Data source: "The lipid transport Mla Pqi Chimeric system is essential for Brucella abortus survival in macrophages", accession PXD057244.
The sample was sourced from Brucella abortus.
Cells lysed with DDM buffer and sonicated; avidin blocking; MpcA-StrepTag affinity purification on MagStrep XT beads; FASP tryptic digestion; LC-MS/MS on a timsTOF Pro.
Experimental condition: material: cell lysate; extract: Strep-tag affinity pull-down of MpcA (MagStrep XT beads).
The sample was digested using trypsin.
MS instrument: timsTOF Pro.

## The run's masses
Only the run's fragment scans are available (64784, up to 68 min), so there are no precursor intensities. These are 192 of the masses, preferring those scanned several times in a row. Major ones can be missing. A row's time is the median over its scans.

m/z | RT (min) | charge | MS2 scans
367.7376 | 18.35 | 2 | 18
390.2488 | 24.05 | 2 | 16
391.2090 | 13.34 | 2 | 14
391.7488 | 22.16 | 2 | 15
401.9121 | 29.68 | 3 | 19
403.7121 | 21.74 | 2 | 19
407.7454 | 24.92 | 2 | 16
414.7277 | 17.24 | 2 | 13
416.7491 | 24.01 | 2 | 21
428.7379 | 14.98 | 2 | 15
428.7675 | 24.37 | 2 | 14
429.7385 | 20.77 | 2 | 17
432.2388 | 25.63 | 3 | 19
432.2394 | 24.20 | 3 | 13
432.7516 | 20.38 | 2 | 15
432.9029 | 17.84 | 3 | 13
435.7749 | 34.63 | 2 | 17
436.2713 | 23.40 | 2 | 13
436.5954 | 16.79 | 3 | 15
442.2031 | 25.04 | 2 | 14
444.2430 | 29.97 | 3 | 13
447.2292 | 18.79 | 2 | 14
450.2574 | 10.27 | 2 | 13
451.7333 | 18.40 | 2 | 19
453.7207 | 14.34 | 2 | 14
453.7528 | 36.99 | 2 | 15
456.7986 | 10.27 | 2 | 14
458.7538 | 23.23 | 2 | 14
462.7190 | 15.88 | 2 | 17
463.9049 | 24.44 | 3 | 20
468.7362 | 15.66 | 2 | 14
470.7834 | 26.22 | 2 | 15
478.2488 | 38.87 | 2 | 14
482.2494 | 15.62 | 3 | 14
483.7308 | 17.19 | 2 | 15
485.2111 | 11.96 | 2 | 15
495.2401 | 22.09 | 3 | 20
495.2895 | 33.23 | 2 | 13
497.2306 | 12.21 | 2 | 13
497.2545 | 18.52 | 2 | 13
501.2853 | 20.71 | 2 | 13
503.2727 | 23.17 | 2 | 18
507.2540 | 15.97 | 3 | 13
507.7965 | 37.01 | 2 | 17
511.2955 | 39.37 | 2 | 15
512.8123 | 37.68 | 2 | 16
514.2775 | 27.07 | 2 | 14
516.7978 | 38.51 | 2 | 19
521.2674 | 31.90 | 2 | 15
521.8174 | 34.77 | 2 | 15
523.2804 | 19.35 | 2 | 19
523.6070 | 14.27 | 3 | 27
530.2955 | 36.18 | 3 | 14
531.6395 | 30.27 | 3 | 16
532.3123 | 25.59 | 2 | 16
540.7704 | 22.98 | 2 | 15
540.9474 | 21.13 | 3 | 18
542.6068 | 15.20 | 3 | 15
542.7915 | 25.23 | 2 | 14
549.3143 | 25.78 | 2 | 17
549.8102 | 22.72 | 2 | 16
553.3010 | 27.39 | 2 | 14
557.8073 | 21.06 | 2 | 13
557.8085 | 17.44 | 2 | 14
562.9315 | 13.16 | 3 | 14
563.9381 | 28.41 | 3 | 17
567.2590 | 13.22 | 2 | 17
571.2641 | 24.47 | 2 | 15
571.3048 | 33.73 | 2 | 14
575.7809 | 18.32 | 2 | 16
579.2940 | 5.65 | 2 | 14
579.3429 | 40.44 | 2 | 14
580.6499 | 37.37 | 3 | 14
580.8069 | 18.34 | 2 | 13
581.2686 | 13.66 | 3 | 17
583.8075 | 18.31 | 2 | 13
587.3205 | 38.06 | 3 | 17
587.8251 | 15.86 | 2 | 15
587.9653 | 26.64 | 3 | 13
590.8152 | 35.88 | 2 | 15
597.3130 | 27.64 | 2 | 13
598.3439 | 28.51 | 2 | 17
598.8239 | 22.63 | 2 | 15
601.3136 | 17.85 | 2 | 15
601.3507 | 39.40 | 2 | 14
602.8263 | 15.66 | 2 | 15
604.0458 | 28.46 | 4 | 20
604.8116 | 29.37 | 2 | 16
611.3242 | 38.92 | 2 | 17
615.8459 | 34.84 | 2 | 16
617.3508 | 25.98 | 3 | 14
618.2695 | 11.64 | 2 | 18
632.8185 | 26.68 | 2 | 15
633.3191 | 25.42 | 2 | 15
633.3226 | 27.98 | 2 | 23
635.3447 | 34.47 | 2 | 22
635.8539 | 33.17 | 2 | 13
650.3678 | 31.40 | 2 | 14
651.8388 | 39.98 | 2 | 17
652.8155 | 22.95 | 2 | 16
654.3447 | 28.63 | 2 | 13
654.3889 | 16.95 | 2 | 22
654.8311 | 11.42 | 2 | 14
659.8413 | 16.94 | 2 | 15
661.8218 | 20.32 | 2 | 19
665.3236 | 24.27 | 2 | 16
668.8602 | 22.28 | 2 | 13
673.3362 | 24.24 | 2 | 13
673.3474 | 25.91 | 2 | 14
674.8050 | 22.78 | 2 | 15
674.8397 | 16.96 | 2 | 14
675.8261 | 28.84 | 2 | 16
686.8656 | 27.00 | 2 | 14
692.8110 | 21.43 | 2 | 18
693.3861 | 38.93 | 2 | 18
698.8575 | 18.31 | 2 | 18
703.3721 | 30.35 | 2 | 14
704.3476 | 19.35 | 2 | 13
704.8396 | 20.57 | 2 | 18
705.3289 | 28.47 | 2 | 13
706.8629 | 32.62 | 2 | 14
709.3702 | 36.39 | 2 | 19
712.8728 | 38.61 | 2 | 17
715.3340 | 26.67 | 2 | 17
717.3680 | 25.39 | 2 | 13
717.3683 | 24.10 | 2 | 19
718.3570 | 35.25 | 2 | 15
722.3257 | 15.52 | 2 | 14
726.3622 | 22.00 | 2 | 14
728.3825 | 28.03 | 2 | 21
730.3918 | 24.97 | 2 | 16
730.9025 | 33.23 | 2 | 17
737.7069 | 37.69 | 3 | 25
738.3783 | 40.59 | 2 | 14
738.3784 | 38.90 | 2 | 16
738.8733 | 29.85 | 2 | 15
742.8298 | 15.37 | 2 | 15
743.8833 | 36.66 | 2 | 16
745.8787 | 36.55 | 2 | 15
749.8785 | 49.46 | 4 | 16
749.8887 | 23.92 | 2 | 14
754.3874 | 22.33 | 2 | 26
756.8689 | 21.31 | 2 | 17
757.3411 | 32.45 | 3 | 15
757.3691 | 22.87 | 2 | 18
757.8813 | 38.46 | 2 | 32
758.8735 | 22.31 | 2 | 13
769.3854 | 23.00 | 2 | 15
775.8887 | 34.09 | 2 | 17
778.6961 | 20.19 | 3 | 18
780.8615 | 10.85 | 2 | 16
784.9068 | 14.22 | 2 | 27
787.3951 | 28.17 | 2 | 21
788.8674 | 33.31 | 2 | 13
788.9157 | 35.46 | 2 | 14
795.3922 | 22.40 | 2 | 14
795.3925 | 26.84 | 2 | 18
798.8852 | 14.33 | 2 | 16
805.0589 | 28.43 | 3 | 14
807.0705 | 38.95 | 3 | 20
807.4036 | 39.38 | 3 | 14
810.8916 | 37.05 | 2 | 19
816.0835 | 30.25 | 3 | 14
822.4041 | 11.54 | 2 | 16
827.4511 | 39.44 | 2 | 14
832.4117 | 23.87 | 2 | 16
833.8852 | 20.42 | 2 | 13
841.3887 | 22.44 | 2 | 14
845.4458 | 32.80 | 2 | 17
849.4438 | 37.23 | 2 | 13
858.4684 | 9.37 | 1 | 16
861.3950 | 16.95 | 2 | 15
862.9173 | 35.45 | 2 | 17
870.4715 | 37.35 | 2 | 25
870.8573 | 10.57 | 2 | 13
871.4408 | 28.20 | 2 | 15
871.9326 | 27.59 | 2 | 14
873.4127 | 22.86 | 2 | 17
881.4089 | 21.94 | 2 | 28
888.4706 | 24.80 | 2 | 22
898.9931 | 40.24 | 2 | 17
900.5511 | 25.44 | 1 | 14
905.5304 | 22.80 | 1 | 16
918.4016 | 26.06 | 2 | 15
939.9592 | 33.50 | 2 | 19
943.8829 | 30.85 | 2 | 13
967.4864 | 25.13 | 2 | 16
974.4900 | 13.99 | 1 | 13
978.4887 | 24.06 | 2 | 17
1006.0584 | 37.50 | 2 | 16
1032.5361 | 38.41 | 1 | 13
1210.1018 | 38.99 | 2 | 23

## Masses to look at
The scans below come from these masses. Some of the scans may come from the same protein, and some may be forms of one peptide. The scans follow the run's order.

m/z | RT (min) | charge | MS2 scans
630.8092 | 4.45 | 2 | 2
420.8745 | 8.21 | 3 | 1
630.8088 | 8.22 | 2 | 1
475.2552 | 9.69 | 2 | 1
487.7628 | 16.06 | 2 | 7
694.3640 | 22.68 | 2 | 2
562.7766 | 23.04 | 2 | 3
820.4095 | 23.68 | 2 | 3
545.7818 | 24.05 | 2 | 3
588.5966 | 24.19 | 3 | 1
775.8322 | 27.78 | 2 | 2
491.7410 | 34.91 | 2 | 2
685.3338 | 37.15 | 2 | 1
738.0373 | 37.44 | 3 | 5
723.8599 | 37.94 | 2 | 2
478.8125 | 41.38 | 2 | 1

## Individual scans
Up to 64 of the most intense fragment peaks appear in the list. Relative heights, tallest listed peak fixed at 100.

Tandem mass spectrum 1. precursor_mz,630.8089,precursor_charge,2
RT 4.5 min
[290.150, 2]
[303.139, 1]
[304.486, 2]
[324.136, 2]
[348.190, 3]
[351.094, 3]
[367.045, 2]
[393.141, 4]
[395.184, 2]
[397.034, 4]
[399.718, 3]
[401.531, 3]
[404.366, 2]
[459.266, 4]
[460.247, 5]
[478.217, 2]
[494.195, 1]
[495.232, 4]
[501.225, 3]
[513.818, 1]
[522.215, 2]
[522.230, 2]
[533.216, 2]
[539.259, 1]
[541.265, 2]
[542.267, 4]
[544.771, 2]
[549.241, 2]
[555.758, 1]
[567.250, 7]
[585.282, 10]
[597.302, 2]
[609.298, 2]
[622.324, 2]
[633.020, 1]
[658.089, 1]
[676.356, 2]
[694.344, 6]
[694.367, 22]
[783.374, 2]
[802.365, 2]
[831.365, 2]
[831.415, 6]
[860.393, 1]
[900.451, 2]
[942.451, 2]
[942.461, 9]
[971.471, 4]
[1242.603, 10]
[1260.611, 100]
Peak labels:
y2 +DR 290.150
y4 +GL 460.247
y5 +H 597.302
y6 +P 694.367
y7 +H 831.415
y9(2+) +EQ 544.771
b5 567.250
b9 971.471
y6-H2O 676.356
y8-NH3 942.451
b5-H2O 549.241
a5 539.259
precursor 1260.611
Peptide candidates:
1. TAEQHPHGLDR, 0.99
Protein: Fructose-1,6-bisphosphatase (glpX, Q57CM3)

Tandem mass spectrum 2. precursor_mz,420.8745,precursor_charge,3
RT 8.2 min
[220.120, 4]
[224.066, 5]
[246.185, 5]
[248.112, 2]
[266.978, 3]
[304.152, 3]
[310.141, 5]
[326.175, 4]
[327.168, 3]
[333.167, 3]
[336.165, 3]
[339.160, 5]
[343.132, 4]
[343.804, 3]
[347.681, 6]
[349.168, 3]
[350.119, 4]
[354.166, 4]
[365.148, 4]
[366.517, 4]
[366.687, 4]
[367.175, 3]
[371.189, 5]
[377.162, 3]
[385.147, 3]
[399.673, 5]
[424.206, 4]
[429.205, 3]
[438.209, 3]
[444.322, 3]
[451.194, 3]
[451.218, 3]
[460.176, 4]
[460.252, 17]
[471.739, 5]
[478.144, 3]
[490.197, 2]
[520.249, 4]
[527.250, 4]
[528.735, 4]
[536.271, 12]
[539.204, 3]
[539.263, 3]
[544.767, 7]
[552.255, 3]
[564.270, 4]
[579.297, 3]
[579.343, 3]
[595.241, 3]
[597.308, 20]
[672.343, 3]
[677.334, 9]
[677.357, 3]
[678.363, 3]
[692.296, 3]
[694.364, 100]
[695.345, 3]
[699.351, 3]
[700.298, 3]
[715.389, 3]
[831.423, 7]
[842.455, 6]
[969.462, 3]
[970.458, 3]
The same neutral mass as scan 1, at another charge, but 4 min later. Shared peaks include that scan's y4, y5, y6, y7 and y9(2+).
Peak labels:
y4 460.252
y5 +H 597.308
y6 +P 694.364
y6(2+) 347.681
y7 +H 831.423
y9(2+) +EQ 544.767
y5-H2O 579.297
y6-NH3 677.334
internal PHGLD 520.249
Peptide candidates:
1. TAEQHPHGLDR, 0.99
Protein: Fructose-1,6-bisphosphatase (glpX, Q57CM3)

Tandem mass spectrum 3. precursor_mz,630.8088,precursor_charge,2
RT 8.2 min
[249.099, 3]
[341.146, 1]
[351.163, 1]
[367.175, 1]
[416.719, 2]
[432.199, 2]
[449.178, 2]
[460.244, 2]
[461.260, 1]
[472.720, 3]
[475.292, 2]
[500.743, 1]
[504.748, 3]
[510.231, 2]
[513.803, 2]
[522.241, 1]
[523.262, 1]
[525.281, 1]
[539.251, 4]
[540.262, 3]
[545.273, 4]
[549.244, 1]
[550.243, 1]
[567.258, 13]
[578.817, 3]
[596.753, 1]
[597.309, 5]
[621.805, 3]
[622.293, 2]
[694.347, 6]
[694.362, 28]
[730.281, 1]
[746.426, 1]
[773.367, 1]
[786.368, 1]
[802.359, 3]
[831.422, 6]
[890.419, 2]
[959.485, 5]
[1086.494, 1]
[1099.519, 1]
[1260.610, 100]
Same precursor as scan 1, but 4 min later. Recurring here: that scan's y5, y6 and y7.
Peak labels:
y5 597.309
y6 +P 694.362
y7 +H 831.422
y8 +Q 959.485
b10 1086.494
b5-H2O 549.244
precursor-H2O(2+) 621.805
precursor-NH3(2+) 622.293
precursor 1260.610
Peptide candidates:
1. TAEQHPHGLDR, 0.99
Protein: Fructose-1,6-bisphosphatase (glpX, Q57CM3)

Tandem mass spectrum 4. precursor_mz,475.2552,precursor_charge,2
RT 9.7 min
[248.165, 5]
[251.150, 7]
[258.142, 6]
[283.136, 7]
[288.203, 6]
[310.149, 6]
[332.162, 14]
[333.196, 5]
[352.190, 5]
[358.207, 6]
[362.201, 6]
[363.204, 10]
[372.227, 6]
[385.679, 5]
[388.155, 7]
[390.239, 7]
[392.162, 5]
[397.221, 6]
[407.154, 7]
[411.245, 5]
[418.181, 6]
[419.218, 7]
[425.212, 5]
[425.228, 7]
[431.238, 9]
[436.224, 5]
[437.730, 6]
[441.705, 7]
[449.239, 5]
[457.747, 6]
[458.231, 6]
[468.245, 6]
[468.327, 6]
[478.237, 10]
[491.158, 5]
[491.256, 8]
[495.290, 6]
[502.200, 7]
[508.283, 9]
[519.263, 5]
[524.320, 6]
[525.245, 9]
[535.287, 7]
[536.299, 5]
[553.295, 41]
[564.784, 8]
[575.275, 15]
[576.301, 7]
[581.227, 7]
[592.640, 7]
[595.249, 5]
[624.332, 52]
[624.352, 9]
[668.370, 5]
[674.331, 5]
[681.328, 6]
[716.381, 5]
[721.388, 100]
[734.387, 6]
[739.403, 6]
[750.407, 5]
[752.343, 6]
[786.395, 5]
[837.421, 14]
Peak labels:
y3 +KDK 390.239
y4 +Y 553.295
y5 +A 624.332
y6 +P 721.388
y3-H2O 372.227
y4-H2O 535.287
y6-H2O(2+) 352.190
internal PAY 332.162
internal AYK 363.204
Peptide candidates:
1. LDPAYKDK, 0.95
Protein: Glycolate oxidase iron-sulfur subunit (glcF, Q579R3)

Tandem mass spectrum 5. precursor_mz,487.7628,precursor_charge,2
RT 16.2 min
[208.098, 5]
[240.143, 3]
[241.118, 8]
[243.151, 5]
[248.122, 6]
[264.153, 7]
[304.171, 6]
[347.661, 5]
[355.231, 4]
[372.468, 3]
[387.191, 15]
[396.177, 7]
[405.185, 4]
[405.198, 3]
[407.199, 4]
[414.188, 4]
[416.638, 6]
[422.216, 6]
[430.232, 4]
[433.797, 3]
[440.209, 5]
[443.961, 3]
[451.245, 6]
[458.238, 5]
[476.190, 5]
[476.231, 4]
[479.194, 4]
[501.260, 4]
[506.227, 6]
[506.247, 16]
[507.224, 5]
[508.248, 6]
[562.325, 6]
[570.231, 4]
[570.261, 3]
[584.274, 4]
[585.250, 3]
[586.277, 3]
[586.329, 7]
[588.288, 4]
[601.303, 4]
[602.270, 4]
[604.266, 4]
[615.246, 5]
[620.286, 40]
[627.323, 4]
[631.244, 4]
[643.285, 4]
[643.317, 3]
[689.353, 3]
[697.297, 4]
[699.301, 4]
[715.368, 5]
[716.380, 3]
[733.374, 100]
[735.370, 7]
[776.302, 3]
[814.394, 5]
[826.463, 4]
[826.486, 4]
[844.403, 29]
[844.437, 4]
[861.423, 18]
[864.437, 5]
Peak labels:
y3 +EEK 405.198
y4 +T 506.247
y5 +N 620.286
y6 +L 733.374
y7 +Q 861.423
b3 +LQL 355.231
y3-H2O 387.191
y5-H2O 602.270
y6-H2O 715.368
y7-NH3 844.403
y7-H2O(2+) 422.216
Peptide candidates:
1. LQLNTEEK, 0.99
Protein: Fructose-1,6-bisphosphatase (glpX, Q57CM3)

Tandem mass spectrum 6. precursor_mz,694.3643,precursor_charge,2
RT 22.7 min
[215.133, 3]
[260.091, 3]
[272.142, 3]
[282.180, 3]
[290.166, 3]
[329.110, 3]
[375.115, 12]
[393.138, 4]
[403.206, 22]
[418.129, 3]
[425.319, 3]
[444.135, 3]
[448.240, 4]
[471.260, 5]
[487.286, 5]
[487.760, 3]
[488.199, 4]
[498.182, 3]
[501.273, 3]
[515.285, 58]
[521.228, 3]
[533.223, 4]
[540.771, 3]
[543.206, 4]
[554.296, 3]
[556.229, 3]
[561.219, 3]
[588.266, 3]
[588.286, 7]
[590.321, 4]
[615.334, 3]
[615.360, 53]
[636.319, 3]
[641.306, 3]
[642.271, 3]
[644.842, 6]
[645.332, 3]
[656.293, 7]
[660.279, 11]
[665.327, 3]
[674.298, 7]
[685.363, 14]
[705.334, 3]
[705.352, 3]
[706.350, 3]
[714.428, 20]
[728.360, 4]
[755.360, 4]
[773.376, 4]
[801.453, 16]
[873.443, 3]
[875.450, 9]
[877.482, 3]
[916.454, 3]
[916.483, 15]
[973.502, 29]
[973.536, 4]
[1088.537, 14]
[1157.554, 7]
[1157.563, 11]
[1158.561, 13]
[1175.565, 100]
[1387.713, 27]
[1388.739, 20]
Peak labels:
y3 +NNR 403.206
y5 +VI 615.360
y6 +V 714.428
y7 +S 801.453
y8 +D 916.483
y9 +G 973.502
y10 +D 1088.537
y11 +S 1175.565
y11(2+) 588.286
b7 674.298
b8 +V 773.376
y11-H2O 1157.554
y11-NH3 1158.561
y12-NH3(2+) 636.319
b3-H2O 282.180
b7-H2O 656.293
b8-H2O 755.360
precursor-H2O(2+) 685.363
precursor 1387.713
internal SDGD 375.115
Peptide candidates:
1. VISDGDSVVINNR, 0.99
Protein: Outer membrane lipoprotein carrier protein LolA (BruAb1_1978, Q57AQ2)

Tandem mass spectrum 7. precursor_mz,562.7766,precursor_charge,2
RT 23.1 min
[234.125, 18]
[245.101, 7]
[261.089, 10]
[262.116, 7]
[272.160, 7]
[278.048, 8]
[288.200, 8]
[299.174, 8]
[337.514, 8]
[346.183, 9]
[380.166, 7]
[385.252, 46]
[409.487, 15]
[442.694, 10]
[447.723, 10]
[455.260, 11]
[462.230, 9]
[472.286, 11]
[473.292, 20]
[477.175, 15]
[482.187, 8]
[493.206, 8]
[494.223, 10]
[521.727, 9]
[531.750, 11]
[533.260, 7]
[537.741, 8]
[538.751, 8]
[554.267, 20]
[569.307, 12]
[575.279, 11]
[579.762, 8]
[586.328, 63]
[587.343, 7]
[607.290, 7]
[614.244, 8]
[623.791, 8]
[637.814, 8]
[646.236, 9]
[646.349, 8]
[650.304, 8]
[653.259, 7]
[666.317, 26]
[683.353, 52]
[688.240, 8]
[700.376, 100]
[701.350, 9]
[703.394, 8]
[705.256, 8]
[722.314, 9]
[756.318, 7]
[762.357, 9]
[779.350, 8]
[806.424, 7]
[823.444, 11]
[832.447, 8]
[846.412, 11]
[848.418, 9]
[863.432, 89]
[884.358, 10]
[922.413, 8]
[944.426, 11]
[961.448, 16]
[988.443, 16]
Peak labels:
y2 +IR 288.200
y3 +P 385.252
y4 +S 472.286
y5 +N 586.328
y6 +N 700.376
y7 +Y 863.432
b2 +FN 262.116
b5 +YNN 653.259
y4-NH3 455.260
y5-NH3 569.307
y6-NH3 683.353
y7-NH3 846.412
a2 234.125
precursor-NH3(2+) 554.267
Peptide candidates:
1. FNYNNSPIR, 0.99
Protein: Outer membrane lipoprotein carrier protein LolA (BruAb1_1978, Q57AQ2)

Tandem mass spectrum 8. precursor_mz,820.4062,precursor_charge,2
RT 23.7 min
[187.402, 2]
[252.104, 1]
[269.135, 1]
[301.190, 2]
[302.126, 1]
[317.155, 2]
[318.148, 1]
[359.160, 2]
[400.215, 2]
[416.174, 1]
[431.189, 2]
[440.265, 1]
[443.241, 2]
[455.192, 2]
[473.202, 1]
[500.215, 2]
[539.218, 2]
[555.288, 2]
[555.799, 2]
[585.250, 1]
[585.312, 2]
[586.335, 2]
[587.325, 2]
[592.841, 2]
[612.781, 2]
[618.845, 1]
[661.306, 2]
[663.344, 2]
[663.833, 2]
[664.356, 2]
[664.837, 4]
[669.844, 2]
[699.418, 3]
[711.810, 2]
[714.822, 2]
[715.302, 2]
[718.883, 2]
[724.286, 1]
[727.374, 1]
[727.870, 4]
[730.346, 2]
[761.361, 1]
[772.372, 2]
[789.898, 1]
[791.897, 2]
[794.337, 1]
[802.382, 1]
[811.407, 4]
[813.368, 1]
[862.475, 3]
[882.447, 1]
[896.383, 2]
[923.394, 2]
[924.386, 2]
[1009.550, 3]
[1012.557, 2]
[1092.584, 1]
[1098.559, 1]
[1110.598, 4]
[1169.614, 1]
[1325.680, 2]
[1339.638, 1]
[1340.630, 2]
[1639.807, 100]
Peak labels:
y3 +PGK 301.190
y5 +ER 586.335
y6 +I 699.418
y7 +Y 862.475
y8 +F 1009.550
y9 +T 1110.598
y9(2+) 555.799
y12 +TGG 1325.680
y12(2+) 663.344
y13(2+) +Q 727.374
y14(2+) +E 791.897
b4 416.174
b5 +G 473.202
b12 1339.638
y4-NH3 440.265
y9-H2O 1092.584
b5-H2O 455.192
b9-H2O 923.394
b9-NH3 924.386
b12-H2O(2+) 661.306
precursor-H2O(2+) 811.407
precursor 1639.807
Peptide candidates:
1. GEQTGGTFYIERPGK, 0.99
Protein: Outer membrane lipoprotein carrier protein LolA (BruAb1_1978, Q57AQ2)

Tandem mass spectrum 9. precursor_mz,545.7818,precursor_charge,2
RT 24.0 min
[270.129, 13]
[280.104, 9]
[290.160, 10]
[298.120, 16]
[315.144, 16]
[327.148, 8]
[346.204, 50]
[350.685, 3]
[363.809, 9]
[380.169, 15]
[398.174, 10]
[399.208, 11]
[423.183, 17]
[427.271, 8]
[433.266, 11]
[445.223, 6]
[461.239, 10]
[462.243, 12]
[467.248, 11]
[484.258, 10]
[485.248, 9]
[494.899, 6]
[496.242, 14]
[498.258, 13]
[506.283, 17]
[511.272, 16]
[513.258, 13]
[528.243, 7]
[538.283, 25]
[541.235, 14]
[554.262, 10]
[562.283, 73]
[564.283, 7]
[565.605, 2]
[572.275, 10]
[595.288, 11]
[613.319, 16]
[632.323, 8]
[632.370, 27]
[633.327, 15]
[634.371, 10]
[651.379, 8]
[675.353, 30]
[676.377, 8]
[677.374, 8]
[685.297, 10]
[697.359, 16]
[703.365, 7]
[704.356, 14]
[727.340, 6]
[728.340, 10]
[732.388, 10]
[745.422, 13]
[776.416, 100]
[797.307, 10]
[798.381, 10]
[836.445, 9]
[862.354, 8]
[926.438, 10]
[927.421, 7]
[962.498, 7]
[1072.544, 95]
Peak labels:
y3 +AQK 346.204
y4 +D 461.239
y5 +T 562.283
y7 +TI 776.416
y8 +W 962.498
b2 +QW 315.144
b2-NH3 298.120
b4-H2O 511.272
b6-H2O 727.340
b7-H2O 798.381
b8-H2O 926.438
b8-NH3 927.421
Peptide candidates:
1. QWTITDAQK, 0.99
Protein: Outer membrane lipoprotein carrier protein LolA (BruAb1_1978, Q57AQ2)

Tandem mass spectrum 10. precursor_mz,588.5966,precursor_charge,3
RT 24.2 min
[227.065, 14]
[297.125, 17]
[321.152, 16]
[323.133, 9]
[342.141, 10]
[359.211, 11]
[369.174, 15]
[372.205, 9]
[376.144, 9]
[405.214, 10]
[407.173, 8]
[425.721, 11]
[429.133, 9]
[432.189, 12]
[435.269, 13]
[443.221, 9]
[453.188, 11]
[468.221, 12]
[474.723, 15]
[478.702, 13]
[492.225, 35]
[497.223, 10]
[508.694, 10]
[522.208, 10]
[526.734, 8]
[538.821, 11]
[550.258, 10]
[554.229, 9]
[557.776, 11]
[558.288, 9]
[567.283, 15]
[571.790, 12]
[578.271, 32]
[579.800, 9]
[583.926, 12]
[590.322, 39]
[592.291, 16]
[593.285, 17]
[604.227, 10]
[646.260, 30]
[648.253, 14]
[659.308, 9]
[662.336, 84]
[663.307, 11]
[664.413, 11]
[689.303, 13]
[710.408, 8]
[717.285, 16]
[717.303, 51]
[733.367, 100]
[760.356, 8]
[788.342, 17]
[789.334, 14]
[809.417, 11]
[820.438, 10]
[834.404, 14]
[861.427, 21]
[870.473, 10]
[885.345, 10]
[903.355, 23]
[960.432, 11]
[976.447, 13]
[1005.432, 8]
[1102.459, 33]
Peak labels:
y4 492.225
y6 +AV 662.336
y7 +A 733.367
y8 +Q 861.427
y9 +D 976.447
b6 646.260
b7 +A 717.303
b8 +A 788.342
b9 +D 903.355
b11 +QA 1102.459
b9-H2O 885.345
a7 689.303
Peptide candidates:
1. GRGDEMAADQAAVDAMR, 0.90
Protein: Fructose-1,6-bisphosphatase (glpX, Q57CM3)

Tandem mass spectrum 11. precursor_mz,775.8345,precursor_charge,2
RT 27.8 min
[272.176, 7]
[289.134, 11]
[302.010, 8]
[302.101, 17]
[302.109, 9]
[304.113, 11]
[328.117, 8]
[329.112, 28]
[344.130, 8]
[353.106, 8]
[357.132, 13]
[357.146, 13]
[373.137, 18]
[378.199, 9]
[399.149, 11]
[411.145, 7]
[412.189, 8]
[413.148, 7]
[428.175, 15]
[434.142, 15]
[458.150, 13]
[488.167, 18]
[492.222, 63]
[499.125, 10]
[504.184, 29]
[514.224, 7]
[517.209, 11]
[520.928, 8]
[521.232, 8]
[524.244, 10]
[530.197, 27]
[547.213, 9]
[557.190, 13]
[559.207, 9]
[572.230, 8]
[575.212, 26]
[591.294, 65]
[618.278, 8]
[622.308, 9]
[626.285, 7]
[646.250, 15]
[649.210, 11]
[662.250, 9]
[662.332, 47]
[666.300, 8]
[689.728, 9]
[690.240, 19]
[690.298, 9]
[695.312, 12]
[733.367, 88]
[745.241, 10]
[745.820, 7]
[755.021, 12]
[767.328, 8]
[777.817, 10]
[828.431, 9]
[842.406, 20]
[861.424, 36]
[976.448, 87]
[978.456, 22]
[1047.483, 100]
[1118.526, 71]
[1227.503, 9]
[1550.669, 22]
Against scan 10, this peptide measures about 213.11 Da lighter. Shared peaks include scan 10's y4, y6, y7, y8 and y9. Moved by the same mass: that scan's b7 to 504.184 (b5 here), b9 to 690.240 (b7 here).
Peak labels:
y4 492.222
y5 +V 591.294
y6 +A 662.332
y7 +A 733.367
y8 +Q 861.424
y9 +D 976.448
y10 +A 1047.483
y10(2+) 524.244
y11 +A 1118.526
b3 +GDE 302.101
b5 +MA 504.184
b6 +A 575.212
b7 +D 690.240
y2-NH3 289.134
b13-H2O 1227.503
a7 662.250
precursor-NH3(2+) 767.328
Peptide candidates:
1. GDEMAADQAAVDAMR, 0.99
Protein: Fructose-1,6-bisphosphatase (glpX, Q57CM3)

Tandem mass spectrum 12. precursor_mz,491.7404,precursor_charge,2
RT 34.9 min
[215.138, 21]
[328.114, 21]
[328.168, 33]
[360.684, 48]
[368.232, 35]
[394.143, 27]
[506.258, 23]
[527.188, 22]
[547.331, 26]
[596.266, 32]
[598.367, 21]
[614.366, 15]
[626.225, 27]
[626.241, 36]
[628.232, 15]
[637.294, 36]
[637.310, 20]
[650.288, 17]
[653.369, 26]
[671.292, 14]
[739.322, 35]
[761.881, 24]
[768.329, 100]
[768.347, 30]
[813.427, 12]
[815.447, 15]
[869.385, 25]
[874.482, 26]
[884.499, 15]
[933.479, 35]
Peak labels:
y4 506.258
y5 +M 637.294
y6 +M 768.347
y7 +T 869.385
b2 +IT 215.138
b6 739.322
b3-H2O 328.168
internal MFD 394.143
Peptide candidates:
1. ITMMFDPK, 0.99
Protein: Outer membrane lipoprotein carrier protein LolA (BruAb1_1978, Q57AQ2)

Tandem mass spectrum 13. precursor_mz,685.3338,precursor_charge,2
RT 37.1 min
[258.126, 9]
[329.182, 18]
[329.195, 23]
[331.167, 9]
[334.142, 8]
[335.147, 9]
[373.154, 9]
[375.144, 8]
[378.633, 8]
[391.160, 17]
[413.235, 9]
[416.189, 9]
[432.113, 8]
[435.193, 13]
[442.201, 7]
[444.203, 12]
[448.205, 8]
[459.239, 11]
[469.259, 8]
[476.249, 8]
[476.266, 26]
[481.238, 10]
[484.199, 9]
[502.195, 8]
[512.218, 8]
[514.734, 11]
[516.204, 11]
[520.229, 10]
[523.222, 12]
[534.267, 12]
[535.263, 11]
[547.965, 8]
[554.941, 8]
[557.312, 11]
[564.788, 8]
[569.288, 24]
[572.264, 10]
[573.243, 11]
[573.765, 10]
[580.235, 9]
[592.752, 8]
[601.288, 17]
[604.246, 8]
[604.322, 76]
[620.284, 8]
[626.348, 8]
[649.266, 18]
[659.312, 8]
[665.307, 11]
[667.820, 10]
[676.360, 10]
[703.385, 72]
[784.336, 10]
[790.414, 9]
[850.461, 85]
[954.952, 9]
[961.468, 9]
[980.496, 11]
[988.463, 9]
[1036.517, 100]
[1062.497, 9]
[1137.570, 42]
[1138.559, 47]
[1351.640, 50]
Peak labels:
y3 +GPR 329.195
y4 +F 476.266
y5 +Q 604.322
y6 +V 703.385
y7 +F 850.461
y9 +GE 1036.517
y10 +T 1137.570
y10(2+) 569.288
b3 +TMT 334.142
b4 +G 391.160
y4-NH3 459.239
b4-H2O 373.154
b5-H2O 502.195
b6-H2O 649.266
Peptide candidates:
1. TMTGEFVQFGPR, 0.99
Protein: Outer membrane lipoprotein carrier protein LolA (BruAb1_1978, Q57AQ2)

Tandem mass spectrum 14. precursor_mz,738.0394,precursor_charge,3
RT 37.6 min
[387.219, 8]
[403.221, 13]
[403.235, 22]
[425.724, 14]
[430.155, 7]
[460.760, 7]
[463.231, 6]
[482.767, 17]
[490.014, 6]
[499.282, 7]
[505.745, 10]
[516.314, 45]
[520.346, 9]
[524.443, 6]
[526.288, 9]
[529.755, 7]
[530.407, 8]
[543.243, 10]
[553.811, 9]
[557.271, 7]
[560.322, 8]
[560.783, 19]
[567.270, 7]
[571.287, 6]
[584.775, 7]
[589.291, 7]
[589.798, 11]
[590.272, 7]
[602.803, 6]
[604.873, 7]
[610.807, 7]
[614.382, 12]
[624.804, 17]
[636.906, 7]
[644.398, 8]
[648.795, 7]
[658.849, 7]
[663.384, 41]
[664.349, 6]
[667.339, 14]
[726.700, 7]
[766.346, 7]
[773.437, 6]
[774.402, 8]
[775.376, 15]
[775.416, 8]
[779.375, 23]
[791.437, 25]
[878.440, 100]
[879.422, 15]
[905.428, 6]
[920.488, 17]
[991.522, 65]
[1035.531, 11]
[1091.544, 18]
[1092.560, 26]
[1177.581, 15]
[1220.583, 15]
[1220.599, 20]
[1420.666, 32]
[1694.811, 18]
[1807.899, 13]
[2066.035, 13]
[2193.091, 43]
Peak labels: no assignments
Peptide candidates: none found
Part of the spectrum fits: LGEHNIDVLEGNEQFINAAK [z=3] - y5 516.314, y6 663.384, y7 791.437, b8 878.440, y8 920.488, b9 991.522, y10 1091.544, b11 1177.581, y11 1220.583, b13 1420.666

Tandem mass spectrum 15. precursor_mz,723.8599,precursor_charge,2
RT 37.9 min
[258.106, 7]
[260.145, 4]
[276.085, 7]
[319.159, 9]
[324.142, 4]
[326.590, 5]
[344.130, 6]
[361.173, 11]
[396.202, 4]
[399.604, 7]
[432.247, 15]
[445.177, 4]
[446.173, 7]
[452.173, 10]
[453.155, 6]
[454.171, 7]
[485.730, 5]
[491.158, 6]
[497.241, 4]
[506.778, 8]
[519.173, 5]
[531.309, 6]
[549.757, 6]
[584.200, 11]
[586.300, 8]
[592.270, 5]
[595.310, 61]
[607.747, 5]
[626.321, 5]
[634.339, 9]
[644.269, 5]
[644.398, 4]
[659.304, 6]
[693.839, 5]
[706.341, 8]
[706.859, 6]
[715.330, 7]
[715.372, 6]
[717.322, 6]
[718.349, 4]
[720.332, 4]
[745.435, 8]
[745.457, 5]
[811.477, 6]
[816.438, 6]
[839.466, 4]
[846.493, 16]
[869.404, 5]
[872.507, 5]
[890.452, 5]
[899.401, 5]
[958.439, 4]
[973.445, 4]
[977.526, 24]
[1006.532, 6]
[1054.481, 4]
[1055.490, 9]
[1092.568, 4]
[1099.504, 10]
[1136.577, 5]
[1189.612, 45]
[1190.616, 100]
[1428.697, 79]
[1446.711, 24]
Peak labels:
y3 +GDK 319.159
y4 +L 432.247
y5 +V 531.309
y6 +L 644.398
y7 +T 745.435
y8 +T 846.493
y9 +M 977.526
y10 +D 1092.568
y11 +P 1189.612
y11(2+) 595.310
b2 +QE 258.106
y11-H2O(2+) 586.300
b4-H2O 452.173
b4-NH3 453.155
b5-NH3 584.200
precursor 1446.711
internal PDM 344.130
internal PDMT 445.177
internal PDMTTL 659.304
Peptide candidates:
1. QEPDMTTLVLGDK, 0.99
Protein: Outer membrane lipoprotein carrier protein LolA (BruAb1_1978, Q57AQ2)

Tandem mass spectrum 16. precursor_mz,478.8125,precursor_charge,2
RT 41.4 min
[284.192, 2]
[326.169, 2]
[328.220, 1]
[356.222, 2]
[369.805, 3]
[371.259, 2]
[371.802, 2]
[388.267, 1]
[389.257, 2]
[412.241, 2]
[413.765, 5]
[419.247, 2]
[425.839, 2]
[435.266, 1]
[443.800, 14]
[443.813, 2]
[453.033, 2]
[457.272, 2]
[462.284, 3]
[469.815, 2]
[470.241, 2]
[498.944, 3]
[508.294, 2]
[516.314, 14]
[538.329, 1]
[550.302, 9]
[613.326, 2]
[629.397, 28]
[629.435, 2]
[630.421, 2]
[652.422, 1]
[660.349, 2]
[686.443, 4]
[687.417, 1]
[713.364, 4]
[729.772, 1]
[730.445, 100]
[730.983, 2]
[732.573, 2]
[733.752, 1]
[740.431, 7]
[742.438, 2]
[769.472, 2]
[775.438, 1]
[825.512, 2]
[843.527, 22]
Peak labels:
y4 516.314
y5 +L 629.397
y6 +T 730.445
y7 +L 843.527
b3 +ILT 328.220
y7-H2O 825.512
Peptide candidates:
1. ILTLELVR, 0.99
Protein: Fructose-1,6-bisphosphatase (glpX, Q57CM3)

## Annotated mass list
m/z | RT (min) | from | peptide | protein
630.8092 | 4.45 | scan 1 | TAEQHPHGLDR | glpX
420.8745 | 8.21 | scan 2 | TAEQHPHGLDR | glpX
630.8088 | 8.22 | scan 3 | TAEQHPHGLDR | glpX
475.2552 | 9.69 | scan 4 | LDPAYKDK | glcF
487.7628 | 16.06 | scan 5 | LQLNTEEK | glpX
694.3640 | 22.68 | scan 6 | VISDGDSVVINNR | Outer membrane lipoprotein carrier protein LolA (Q57AQ2)
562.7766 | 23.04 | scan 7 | FNYNNSPIR | Outer membrane lipoprotein carrier protein LolA (Q57AQ2)
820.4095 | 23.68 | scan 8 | GEQTGGTFYIERPGK | Outer membrane lipoprotein carrier protein LolA (Q57AQ2)
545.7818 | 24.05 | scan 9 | QWTITDAQK | Outer membrane lipoprotein carrier protein LolA (Q57AQ2)
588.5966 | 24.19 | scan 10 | GRGDEMAADQAAVDAMR | glpX
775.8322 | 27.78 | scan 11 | GDEMAADQAAVDAMR | glpX
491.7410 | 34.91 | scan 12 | ITMMFDPK | Outer membrane lipoprotein carrier protein LolA (Q57AQ2)
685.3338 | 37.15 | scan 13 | TMTGEFVQFGPR | Outer membrane lipoprotein carrier protein LolA (Q57AQ2)
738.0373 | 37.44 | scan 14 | unknown | -
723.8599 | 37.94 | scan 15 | QEPDMTTLVLGDK | Outer membrane lipoprotein carrier protein LolA (Q57AQ2)
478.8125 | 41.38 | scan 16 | ILTLELVR | glpX

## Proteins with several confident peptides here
- Scans 1, 2, 3, 5, 10, 11 and 16: 5 peptides of Fructose-1,6-bisphosphatase (glpX, Q57CM3). These scans cover residues 4-22, 36-52 and 245-252 of its 328 residues.
- Scans 6, 7, 8, 9, 12, 13 and 15: 7 peptides of Outer membrane lipoprotein carrier protein LolA (BruAb1_1978, Q57AQ2). These scans cover residues 69-95, 98-119, 154-166, 174-181 and 187-195 of its 230 residues.